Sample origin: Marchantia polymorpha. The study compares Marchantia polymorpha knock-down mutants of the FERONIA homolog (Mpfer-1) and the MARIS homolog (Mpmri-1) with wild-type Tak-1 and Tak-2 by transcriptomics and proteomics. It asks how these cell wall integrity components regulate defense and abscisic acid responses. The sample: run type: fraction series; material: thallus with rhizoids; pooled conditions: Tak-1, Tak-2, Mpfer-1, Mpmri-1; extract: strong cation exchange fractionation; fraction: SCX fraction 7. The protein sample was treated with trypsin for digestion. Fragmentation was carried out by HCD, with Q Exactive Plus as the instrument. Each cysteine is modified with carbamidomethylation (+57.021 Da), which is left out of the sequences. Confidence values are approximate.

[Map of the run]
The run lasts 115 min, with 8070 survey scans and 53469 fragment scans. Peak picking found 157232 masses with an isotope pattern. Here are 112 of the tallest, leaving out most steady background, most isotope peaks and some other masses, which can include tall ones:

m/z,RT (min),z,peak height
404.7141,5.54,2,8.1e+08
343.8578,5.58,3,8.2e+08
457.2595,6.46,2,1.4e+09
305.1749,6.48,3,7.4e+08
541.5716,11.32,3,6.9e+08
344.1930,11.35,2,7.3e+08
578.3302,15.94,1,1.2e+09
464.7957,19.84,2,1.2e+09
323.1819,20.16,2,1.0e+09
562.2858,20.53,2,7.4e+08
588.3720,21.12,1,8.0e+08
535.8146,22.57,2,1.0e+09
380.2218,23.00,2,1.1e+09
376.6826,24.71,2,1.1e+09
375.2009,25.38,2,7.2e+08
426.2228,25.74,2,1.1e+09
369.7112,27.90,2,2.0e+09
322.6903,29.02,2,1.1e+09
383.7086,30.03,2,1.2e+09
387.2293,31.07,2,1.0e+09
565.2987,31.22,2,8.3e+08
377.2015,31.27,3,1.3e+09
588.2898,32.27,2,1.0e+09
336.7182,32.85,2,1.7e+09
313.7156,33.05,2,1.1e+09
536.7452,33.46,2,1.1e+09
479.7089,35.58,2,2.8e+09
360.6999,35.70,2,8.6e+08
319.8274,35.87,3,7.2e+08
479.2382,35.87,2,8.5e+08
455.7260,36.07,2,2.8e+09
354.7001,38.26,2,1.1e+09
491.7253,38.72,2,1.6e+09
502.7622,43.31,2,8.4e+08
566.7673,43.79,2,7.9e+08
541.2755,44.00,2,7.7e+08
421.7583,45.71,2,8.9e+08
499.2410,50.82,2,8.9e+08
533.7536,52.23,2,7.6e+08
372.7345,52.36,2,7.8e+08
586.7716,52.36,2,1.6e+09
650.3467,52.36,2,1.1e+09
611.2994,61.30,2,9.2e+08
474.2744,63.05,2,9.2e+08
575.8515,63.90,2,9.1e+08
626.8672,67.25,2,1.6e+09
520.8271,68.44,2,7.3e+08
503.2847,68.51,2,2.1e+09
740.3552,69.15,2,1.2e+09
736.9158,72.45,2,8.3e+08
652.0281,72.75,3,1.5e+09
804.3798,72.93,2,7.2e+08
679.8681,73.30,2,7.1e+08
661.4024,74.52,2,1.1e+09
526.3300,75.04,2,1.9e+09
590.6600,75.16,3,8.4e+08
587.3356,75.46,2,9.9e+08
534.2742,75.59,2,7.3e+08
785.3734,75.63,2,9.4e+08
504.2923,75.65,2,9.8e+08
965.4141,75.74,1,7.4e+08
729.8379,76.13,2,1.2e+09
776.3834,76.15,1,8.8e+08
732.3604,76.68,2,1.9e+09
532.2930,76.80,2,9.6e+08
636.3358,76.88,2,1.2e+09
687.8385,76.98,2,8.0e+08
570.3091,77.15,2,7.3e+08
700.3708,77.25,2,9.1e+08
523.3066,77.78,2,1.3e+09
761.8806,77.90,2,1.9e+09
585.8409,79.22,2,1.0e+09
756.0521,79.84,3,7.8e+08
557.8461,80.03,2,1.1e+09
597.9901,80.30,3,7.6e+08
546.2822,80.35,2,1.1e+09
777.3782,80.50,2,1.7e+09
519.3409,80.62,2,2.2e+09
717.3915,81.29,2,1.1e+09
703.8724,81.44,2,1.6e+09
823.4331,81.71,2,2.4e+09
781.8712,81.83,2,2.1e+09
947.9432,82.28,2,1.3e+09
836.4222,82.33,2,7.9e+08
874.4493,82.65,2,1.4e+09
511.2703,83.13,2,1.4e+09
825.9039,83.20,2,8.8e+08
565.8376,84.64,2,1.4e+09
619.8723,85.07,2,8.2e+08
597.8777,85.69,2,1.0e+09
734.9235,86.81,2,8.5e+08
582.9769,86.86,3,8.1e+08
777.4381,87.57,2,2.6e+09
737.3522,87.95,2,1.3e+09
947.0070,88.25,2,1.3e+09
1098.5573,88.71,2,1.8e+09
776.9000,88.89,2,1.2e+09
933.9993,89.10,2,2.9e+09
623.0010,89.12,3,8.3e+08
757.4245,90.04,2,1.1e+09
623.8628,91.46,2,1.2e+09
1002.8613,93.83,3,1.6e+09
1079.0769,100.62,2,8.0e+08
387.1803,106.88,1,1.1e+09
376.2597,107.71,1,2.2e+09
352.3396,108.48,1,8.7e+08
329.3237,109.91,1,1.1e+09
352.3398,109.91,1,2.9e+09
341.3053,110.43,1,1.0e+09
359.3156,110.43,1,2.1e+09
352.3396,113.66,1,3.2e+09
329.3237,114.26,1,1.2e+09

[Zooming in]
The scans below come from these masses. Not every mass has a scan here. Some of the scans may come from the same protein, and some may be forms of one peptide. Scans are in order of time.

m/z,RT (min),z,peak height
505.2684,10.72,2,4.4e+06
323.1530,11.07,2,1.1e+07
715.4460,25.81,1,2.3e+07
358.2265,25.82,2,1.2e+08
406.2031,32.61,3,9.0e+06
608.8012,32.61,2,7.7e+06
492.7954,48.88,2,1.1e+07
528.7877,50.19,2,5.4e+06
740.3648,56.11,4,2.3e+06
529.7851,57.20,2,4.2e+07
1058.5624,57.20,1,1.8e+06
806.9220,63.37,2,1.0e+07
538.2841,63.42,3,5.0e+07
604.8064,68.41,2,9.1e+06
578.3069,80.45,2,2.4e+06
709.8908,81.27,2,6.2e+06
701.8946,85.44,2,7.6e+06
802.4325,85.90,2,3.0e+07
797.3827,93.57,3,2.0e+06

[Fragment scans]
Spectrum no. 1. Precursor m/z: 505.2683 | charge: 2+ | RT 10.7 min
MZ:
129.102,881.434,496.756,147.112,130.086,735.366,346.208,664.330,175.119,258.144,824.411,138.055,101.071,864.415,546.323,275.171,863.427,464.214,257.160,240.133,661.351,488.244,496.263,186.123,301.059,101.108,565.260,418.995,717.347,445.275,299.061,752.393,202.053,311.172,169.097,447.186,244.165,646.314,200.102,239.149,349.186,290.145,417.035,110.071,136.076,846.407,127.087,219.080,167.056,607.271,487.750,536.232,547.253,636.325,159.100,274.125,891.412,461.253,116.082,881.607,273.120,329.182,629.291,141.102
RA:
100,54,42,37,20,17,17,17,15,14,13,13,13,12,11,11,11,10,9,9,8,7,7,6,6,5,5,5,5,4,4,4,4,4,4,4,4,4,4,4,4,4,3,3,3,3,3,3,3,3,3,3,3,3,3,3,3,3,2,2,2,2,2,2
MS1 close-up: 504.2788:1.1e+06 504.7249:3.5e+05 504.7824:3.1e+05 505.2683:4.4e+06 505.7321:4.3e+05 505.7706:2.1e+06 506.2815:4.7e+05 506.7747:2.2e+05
Potential peptides:
#1 KGYDTVAQK, 99%
Fragment matches: 101.071 is Imm-Q, 101.108 is a1, 129.102 is y1-H2O, 130.086 is y1-NH3, 136.076 is Imm-Y, 147.112 is y1, 169.097 is b2-NH3, 186.123 is b2, 200.102 is int(AQ), 257.160 is y2-H2O, 258.144 is y2-NH3, 275.171 is y2, 329.182 is y3-NH3, 346.208 is y3, 349.186 is b3, 445.275 is y4, 447.186 is b4-NH3, 464.214 is b4, 496.263 is prec-H2O++, 496.756 is prec-NH3++, 546.323 is y5, 547.253 is b5-H2O, 565.260 is b5, 646.314 is b6-H2O, 661.351 is y6, 664.330 is b6, 735.366 is b7, 824.411 is y7, 863.427 is b8, 864.415 is y8-NH3, 881.434 is y8

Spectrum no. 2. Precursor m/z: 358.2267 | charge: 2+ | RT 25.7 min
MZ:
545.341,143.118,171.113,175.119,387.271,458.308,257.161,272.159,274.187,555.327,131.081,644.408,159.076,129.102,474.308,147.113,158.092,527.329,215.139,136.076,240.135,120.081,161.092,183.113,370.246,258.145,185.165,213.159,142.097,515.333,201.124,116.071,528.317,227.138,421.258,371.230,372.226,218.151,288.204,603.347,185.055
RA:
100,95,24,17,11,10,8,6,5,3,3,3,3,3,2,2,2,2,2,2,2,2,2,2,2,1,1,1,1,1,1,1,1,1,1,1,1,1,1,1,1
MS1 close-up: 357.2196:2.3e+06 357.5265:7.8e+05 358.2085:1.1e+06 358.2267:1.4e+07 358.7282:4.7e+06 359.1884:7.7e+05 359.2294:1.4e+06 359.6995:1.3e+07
Potential peptides:
#1 AVSAIVR, 99%
Fragment matches: 131.081 is int(SA-CO), 143.118 is a2, 158.092 is y1-NH3, 159.076 is int(SA), 171.113 is b2, 175.119 is y1, 185.165 is int(IV-CO), 213.159 is int(IV), 240.135 is b3-H2O, 257.161 is y2-NH3, 258.145 is b3, 272.159 is int(SAI), 274.187 is y2, 370.246 is y3-NH3, 371.230 is int(VSAI), 387.271 is y3, 458.308 is y4, 527.329 is y5-H2O, 528.317 is y5-NH3, 545.341 is y5, 644.408 is y6

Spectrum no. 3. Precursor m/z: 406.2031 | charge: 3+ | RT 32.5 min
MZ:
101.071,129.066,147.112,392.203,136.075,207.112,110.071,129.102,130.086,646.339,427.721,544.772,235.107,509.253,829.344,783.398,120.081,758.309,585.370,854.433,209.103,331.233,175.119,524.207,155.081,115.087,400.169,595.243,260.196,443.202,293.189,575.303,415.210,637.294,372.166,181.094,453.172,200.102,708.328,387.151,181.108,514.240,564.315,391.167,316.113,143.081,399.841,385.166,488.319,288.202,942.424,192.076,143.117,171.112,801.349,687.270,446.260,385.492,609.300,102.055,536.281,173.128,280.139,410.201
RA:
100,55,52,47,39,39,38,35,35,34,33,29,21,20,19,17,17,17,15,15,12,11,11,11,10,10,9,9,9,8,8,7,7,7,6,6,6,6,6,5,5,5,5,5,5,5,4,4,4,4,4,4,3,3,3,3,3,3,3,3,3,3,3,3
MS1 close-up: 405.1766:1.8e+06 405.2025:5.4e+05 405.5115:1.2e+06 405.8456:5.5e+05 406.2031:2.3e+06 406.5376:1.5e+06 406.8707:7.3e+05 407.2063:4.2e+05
Potential peptides:
#1 GAAYAHAEDAIK, 99%
Fragment matches: 101.071 is a2, 102.055 is Imm-E, 110.071 is Imm-H, 115.087 is int(AA-CO), 129.066 is b2, 129.102 is y1-H2O, 130.086 is y1-NH3, 136.075 is Imm-Y, 143.081 is int(AA), 147.112 is y1, 181.108 is int(AH-CO), 200.102 is b3, 207.112 is int(AY-CO), 209.103 is int(AH), 235.107 is int(AY), 260.196 is y2, 280.139 is int(AHA), 316.113 is int(AED), 331.233 is y3, 372.166 is int(YAH), 387.151 is int(AEDA), 392.203 is y7++, 427.721 is y8++, 443.202 is int(AYAH), 446.260 is y4, 453.172 is int(HAED), 509.253 is y9++, 544.772 is y10++, 575.303 is y5, 646.339 is y6, 783.398 is y7, 854.433 is y8

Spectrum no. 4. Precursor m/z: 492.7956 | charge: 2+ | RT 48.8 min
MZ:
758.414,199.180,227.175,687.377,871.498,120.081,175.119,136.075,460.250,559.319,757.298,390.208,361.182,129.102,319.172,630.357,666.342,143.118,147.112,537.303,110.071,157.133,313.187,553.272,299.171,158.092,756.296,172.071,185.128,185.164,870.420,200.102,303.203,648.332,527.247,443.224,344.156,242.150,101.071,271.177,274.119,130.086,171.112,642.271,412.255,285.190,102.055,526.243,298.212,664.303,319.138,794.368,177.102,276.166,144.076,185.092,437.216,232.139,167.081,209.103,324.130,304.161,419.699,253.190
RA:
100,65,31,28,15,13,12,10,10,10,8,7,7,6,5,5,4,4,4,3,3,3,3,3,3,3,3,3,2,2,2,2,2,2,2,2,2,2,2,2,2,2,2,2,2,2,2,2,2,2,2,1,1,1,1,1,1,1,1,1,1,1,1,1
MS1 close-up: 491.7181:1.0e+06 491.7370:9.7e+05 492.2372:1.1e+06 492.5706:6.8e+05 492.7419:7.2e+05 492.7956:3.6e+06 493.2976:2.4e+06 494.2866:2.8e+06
Potential peptides:
#1 ILAGAVVGER, 99%
Fragment matches: 102.055 is Imm-E, 143.118 is int(AV-CO), 157.133 is int(LA-CO), 158.092 is y1-NH3, 171.112 is int(AV), 175.119 is y1, 185.128 is int(LA), 199.180 is a2, 200.102 is int(AGA), 227.175 is b2, 242.150 is int(LAG), 298.212 is b3, 299.171 is int(AGAV), 304.161 is y2, 313.187 is int(LAGA), 344.156 is y3-NH3, 361.182 is y3, 443.224 is y4-NH3, 460.250 is y4, 559.319 is y5, 630.357 is y6, 687.377 is y7, 758.414 is y8, 871.498 is y9

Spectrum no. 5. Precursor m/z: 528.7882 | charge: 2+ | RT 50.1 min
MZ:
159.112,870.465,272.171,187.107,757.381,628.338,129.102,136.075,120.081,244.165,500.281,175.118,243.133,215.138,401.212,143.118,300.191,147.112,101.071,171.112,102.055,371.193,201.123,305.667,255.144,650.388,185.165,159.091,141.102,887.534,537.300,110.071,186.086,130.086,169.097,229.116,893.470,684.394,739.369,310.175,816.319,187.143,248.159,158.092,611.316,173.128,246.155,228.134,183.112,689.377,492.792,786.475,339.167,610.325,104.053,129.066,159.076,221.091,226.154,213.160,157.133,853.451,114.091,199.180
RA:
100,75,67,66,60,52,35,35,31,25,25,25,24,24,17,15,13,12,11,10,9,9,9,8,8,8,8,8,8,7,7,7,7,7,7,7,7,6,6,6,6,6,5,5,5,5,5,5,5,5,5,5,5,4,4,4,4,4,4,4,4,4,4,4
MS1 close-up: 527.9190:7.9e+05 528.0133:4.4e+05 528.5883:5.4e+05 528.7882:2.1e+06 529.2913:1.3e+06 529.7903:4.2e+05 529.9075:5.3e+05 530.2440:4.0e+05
Potential peptides:
#1 SVLEQVEPR, 99%
Fragment matches: 101.071 is Imm-Q, 102.055 is Imm-E, 158.092 is y1-NH3, 159.112 is a2, 169.097 is b2-H2O, 175.118 is y1, 185.165 is int(VL-CO), 187.107 is b2, 201.123 is int(VE-CO), 213.160 is int(VL), 215.138 is int(LE-CO), 228.134 is int(QV), 229.116 is int(VE), 243.133 is int(LE), 255.144 is y2-NH3, 272.171 is y2, 300.191 is b3, 305.667 is y5-H2O++, 371.193 is int(LEQ), 401.212 is y3, 500.281 is y4, 610.325 is y5-H2O, 611.316 is y5-NH3, 628.338 is y5, 739.369 is y6-H2O, 757.381 is y6, 870.465 is y7

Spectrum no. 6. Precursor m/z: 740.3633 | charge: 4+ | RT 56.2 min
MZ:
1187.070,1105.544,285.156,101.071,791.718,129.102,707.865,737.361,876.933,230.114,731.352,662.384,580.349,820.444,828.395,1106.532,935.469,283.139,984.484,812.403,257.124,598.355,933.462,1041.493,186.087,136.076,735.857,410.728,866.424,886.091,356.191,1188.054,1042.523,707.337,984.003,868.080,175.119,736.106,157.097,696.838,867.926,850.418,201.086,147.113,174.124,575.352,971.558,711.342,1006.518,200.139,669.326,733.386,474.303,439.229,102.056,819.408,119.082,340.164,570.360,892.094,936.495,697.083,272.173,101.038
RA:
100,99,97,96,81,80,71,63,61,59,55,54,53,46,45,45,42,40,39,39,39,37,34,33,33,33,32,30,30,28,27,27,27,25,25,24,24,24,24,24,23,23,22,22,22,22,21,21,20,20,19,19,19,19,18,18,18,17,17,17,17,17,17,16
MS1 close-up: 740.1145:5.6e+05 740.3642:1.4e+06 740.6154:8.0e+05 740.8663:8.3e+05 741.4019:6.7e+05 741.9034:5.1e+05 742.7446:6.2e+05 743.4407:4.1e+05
Potential peptides:
#1 VGQATQYGADTLESAKETTADSASTAQKK via the M+1 peak, 98%
Fragment matches: 101.071 is Imm-Q, 102.056 is Imm-E, 129.102 is a2, 136.076 is Imm-Y, 147.113 is y1, 157.097 is b2, 186.087 is int(GQ), 200.139 is int(AK), 230.114 is int(TQ), 257.124 is int(GQA), 285.156 is b3, 356.191 is b4, 410.728 is y8++, 439.229 is b5-H2O, 474.303 is y4, 575.352 is y5, 662.384 is y6, 669.326 is y13++, 733.386 is y14++, 735.857 is prec-NH3++++, 736.106 is prec-NH3++++ isotope, 737.361 is y22+++, 791.718 is y23+++, 812.403 is y16++, 820.444 is y8, 866.424 is b17-H2O++, 867.926 is y17-H2O++, 868.080 is y25+++, 876.933 is y17++, 933.462 is y18++, 935.469 is y9, 984.003 is y19++, 1006.518 is y10, 1105.544 is y22++, 1187.070 is y23++

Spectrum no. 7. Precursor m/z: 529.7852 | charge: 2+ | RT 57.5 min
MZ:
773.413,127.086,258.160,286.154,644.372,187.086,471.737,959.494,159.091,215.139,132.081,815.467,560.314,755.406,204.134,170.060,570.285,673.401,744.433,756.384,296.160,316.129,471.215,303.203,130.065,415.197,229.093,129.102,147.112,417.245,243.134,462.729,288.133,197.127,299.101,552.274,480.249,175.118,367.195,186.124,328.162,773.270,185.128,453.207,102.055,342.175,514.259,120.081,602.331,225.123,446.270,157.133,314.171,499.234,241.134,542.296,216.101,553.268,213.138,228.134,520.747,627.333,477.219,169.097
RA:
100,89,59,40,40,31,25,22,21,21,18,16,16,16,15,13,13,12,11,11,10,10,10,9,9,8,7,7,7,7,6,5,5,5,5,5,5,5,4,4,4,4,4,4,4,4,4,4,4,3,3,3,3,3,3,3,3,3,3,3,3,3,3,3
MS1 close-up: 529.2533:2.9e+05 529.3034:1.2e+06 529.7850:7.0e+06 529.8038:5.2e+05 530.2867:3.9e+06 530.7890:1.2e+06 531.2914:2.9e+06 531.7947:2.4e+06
Potential peptides:
#1 VWEINNVGK, 99%
Fragment matches: 102.055 is Imm-E, 129.102 is y1-H2O, 147.112 is y1, 159.091 is Imm-W, 186.124 is y2-H2O, 204.134 is y2, 215.139 is int(EI-CO), 225.123 is int(EI-H2O), 228.134 is int(IN), 229.093 is int(NN), 243.134 is int(EI), 258.160 is a2, 286.154 is b2, 288.133 is int(WE-CO), 303.203 is y3, 316.129 is int(WE), 328.162 is int(NNV), 342.175 is int(INN), 415.197 is b3, 417.245 is y4, 471.215 is int(EINN), 471.737 is y8-NH3++, 480.249 is y8++, 514.259 is y5-NH3, 644.372 is y6, 755.406 is y7-H2O, 756.384 is y7-NH3, 773.413 is y7, 959.494 is y8

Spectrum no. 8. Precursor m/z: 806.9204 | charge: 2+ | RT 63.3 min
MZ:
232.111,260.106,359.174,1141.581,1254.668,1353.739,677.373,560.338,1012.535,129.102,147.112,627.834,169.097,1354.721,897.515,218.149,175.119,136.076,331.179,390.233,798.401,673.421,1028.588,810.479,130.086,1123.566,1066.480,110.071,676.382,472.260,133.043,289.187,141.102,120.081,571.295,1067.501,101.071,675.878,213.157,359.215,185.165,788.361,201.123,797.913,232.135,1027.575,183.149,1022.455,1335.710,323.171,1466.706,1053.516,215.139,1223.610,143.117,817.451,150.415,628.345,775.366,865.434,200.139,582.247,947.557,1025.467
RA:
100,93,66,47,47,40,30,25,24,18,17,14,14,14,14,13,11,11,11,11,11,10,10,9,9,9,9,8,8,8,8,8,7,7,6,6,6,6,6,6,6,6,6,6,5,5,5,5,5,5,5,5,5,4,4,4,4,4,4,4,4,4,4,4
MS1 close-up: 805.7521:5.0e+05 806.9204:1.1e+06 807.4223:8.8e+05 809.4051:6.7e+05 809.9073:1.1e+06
Potential peptides:
#1 CVVIEDSHIGLTAAK, 99%
Fragment matches: 110.071 is Imm-H, 129.102 is y1-H2O, 130.086 is y1-NH3, 133.043 is a1, 147.112 is y1, 185.165 is int(VI-CO), 200.139 is y2-H2O, 201.123 is y2-NH3, 213.157 is int(VI), 215.139 is int(LT), 218.149 is y2, 232.111 is a2, 260.106 is b2, 289.187 is y3, 331.179 is a3, 359.174 is b3, 390.233 is y4, 472.260 is b4, 560.338 is y6, 571.295 is y11++, 627.834 is y12++, 673.421 is y7, 677.373 is y13++, 797.913 is prec-H2O++, 798.401 is prec-NH3++, 810.479 is y8, 897.515 is y9, 1012.535 is y10, 1123.566 is y11-H2O, 1141.581 is y11, 1223.610 is b11, 1254.668 is y12, 1335.710 is y13-H2O, 1353.739 is y13

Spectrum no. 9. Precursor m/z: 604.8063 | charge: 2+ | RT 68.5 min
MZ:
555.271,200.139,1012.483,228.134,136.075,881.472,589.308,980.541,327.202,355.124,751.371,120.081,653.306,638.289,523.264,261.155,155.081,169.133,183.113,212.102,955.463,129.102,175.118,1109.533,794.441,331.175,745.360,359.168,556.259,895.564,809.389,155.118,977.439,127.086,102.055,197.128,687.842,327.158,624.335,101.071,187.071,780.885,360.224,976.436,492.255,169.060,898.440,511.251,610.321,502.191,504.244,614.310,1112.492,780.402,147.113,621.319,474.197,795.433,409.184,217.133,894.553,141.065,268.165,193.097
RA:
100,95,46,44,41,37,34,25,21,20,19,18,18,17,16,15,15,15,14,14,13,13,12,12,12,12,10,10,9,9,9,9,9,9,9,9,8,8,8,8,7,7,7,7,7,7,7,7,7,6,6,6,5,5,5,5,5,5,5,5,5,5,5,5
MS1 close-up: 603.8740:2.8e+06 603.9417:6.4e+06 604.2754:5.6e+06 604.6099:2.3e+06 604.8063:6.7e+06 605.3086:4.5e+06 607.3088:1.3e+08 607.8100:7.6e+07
Potential peptides:
#1 VPGGFLDNAYR, 99%
Fragment matches: 120.081 is Imm-F, 136.075 is Imm-Y, 169.133 is a2, 175.118 is y1, 197.128 is b2, 212.102 is int(PGG), 359.168 is int(PGGF), 523.264 is y4, 555.271 is y10++, 638.289 is y5, 751.371 is y6, 898.440 is y7, 955.463 is y8, 1012.483 is y9, 1109.533 is y10
Looks chimeric with: NLVSGLTYVNK, 2+, precursor 604.34. Ions: 147.113 is y1, 228.134 is b2, 261.155 is y2, 327.202 is b3, 360.224 is y3, 624.335 is y5, 794.441 is y7, 881.472 is y8, 980.541 is y9

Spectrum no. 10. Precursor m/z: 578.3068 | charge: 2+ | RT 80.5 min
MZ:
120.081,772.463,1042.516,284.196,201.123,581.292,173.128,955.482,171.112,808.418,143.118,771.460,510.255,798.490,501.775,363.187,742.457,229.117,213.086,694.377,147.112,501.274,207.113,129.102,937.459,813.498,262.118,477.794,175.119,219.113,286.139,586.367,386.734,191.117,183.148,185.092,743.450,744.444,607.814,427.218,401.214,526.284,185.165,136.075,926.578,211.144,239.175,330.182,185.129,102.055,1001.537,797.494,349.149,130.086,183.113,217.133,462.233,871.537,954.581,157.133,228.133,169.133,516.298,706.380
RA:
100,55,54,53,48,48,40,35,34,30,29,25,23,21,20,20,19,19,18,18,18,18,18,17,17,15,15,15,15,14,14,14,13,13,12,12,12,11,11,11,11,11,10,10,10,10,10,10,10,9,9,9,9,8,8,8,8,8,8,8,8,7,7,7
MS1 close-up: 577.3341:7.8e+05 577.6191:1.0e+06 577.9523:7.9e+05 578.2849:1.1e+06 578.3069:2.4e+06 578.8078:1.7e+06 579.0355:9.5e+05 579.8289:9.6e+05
Potential peptides:
#1 ISFNIAFSEK, 99%
Fragment matches: 102.055 is Imm-E, 120.081 is Imm-F, 129.102 is y1-H2O, 130.086 is y1-NH3, 147.112 is y1, 157.133 is int(IA-CO), 173.128 is a2, 183.113 is b2-H2O, 185.129 is int(IA), 191.117 is int(AF-CO), 201.123 is b2, 219.113 is int(AF), 228.133 is int(NI), 262.118 is int(FN), 330.182 is b3-H2O, 349.149 is int(SFN), 363.187 is y3, 462.233 is b4, 510.255 is y4, 581.292 is y5, 694.377 is y6, 808.418 is y7, 955.482 is y8, 1042.516 is y9

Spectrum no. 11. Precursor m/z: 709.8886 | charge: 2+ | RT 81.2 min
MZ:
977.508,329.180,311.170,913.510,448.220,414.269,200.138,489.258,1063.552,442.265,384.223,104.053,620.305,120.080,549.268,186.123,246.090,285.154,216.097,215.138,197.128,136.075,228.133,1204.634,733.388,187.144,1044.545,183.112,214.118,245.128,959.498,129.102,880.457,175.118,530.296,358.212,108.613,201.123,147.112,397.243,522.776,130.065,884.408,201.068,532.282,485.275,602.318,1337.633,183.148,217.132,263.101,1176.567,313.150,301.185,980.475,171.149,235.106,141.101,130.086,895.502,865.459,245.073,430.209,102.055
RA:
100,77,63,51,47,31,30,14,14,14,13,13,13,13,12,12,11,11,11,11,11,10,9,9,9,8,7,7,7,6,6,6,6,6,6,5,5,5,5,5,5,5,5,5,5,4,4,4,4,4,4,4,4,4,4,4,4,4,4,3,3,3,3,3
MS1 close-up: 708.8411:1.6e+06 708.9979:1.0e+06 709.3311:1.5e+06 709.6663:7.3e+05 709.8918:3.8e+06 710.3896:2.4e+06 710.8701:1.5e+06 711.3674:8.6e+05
Potential peptides:
#1 ITNIPFLATPM(+15.99)GK, 99%
Fragment matches: 104.053 is Imm-M, 120.080 is Imm-F, 129.102 is y1-H2O, 130.086 is y1-NH3, 147.112 is y1, 186.123 is y2-H2O, 187.144 is a2, 197.128 is b2-H2O, 200.138 is int(NI-CO), 215.138 is b2, 216.097 is int(TN), 217.132 is int(PF-CO), 228.133 is int(NI), 245.128 is int(PF), 301.185 is a3, 311.170 is b3-H2O, 329.180 is b3, 358.212 is int(IPF), 384.223 is y4-CH4SO, 414.269 is a4, 430.209 is y4-H2O, 442.265 is b4, 448.220 is y4, 489.258 is y9++, 530.296 is int(PFLAT), 549.268 is y5, 620.305 is y6, 733.388 is y7, 880.457 is y8, 913.510 is y9-CH4SO, 959.498 is y9-H2O, 977.508 is y9, 1204.634 is y11

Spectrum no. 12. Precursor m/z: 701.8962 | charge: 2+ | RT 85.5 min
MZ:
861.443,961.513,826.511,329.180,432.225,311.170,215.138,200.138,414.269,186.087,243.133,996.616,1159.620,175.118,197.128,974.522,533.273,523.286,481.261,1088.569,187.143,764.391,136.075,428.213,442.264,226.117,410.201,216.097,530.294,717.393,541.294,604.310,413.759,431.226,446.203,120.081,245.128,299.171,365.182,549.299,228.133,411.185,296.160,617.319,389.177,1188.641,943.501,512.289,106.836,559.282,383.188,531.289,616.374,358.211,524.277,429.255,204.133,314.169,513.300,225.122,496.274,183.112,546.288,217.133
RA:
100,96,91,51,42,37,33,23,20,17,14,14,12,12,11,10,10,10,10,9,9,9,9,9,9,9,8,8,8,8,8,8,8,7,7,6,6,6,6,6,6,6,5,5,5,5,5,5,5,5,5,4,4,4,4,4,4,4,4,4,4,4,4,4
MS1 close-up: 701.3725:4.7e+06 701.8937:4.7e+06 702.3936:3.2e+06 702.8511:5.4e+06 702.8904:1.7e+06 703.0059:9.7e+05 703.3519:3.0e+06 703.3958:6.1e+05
Compared with scan 11, this peptide measures about 15.98 Da lighter. Recurring here: that scan's b2, b3 and b4. Shifted by that mass: scan 11's y4 to 432.225, y5 to 533.273, y6 to 604.310, y7 to 717.393, y9 to 961.513.
Potential peptides:
#1 ITNIPFLATPMGK, 90%
Fragment matches: 120.081 is Imm-F, 187.143 is a2, 197.128 is b2-H2O, 204.133 is y2, 215.138 is b2, 311.170 is b3-H2O, 329.180 is b3, 358.211 is int(IPF), 414.269 is a4, 432.225 is y4, 442.264 is b4, 481.261 is y9++, 530.294 is int(PFLAT), 533.273 is y5, 604.310 is y6, 717.393 is y7, 943.501 is y9-H2O, 961.513 is y9, 1188.641 is y11

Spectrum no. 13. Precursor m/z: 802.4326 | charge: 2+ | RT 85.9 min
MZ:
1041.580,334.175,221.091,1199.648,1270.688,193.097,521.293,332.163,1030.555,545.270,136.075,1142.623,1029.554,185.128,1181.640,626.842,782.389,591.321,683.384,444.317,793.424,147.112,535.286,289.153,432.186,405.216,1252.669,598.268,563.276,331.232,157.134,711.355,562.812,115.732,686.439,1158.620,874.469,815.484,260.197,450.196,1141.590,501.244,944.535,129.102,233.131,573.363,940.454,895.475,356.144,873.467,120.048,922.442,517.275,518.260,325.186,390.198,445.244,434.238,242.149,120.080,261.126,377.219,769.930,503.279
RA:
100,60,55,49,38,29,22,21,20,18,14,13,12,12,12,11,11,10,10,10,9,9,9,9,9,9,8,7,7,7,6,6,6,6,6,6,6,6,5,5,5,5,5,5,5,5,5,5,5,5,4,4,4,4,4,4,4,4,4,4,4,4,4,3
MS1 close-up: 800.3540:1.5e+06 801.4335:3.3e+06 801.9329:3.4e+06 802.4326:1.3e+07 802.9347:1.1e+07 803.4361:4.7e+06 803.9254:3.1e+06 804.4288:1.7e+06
Potential peptides:
#1 GYLAGTPEELELALK, 99%
Fragment matches: 129.102 is y1-H2O, 136.075 is Imm-Y, 147.112 is y1, 157.134 is int(LA-CO), 185.128 is int(LA), 193.097 is a2, 221.091 is b2, 242.149 is int(LAG), 260.197 is y2, 331.232 is y3, 334.175 is b3, 356.144 is int(PEE), 377.219 is a4, 405.216 is b4, 444.317 is y4, 521.293 is y9++, 535.286 is a6, 545.270 is b6-H2O, 562.812 is y10-H2O++, 563.276 is b6, 573.363 is y5, 591.321 is y11-H2O++, 598.268 is int(PEELE), 626.842 is y12-H2O++, 683.384 is y13-H2O++, 686.439 is y6, 711.355 is int(PEELEL), 793.424 is prec-H2O++, 815.484 is y7, 944.535 is y8, 1041.580 is y9, 1142.623 is y10, 1181.640 is y11-H2O, 1199.648 is y11, 1252.669 is y12-H2O, 1270.688 is y12

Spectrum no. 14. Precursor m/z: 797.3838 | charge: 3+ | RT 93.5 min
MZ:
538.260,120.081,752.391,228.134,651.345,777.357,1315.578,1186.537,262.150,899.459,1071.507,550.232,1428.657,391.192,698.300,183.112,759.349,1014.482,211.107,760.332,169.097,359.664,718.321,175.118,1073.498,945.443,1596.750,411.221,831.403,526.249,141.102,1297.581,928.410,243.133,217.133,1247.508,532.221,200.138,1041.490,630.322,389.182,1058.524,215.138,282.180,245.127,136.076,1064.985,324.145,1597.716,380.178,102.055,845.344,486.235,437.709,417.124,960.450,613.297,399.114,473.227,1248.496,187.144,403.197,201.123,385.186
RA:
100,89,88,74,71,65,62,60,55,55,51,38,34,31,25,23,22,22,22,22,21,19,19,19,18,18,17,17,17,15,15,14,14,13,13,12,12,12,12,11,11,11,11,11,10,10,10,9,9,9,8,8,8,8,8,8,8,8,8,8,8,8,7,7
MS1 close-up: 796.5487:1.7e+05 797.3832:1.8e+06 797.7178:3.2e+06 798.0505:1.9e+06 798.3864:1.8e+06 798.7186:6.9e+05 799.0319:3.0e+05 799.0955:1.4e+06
Potential peptides: no reliable match

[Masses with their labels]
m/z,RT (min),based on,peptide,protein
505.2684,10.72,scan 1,KGYDTVAQK,Uncharacterized protein (A0A176WDA2)
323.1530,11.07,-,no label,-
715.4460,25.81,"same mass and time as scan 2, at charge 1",AVSAIVR,Uncharacterized protein (A0A2R6WK76)
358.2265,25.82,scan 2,AVSAIVR,Uncharacterized protein (A0A2R6WK76)
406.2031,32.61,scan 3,GAAYAHAEDAIK,2-hydroxyacyl-CoA lyase (A0A176W849)
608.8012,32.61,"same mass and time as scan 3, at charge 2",GAAYAHAEDAIK,2-hydroxyacyl-CoA lyase (A0A176W849)
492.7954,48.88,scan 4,ILAGAVVGER,Complex III subunit 9 (A0AAF6BVU0)
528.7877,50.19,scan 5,SVLEQVEPR,2-hydroxyacyl-CoA lyase (A0A176W849)
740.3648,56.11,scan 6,VGQATQYGADTLESAKETTADSASTAQKK via the M+1 peak,a variant or close relative of Uncharacterized protein (A0A176WDA2)
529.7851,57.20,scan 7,VWEINNVGK,Complex III subunit 9 (A0AAF6BVU0)
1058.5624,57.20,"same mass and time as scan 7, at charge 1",VWEINNVGK,Complex III subunit 9 (A0AAF6BVU0)
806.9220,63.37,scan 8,CVVIEDSHIGLTAAK,Uncharacterized protein (A0A2R6WK76)
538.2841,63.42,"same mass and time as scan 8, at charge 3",CVVIEDSHIGLTAAK,Uncharacterized protein (A0A2R6WK76)
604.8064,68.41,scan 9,VPGGFLDNAYR,Complex III subunit 9 (A0AAF6BVU0)
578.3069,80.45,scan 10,ISFNIAFSEK,Uncharacterized protein (A0A2R6WK76)
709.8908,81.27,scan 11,ITNIPFLATPM(+15.99)GK,2-hydroxyacyl-CoA lyase (A0A176W849)
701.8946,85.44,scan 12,ITNIPFLATPMGK,2-hydroxyacyl-CoA lyase (A0A176W849)
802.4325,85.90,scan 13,GYLAGTPEELELALK,2-hydroxyacyl-CoA lyase (A0A176W849)
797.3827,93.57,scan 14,no label,-

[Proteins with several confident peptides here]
- Scans 1 and 6: 2 peptides of Uncharacterized protein (AXG93_1502s1510, A0A176WDA2) or of its close relatives.
- Scans 2, 8 and 10: 3 peptides of Uncharacterized protein (MARPO_0082s0060, A0A2R6WK76). These scans cover residues 100-109, 207-213 and 256-270 of its 324 residues.
- Scans 3, 5, 11, 12 and 13: 4 peptides of 2-hydroxyacyl-CoA lyase (AXG93_3114s1020, A0A176W849). These scans cover residues 755-766, 771-783, 942-950 and 1057-1071 of its 1101 residues.
- Scans 4, 7 and 9: 3 peptides of Complex III subunit 9 (Mp_7g03630, A0AAF6BVU0). These scans cover residues 7-17, 30-39 and 48-56 of its 73 residues.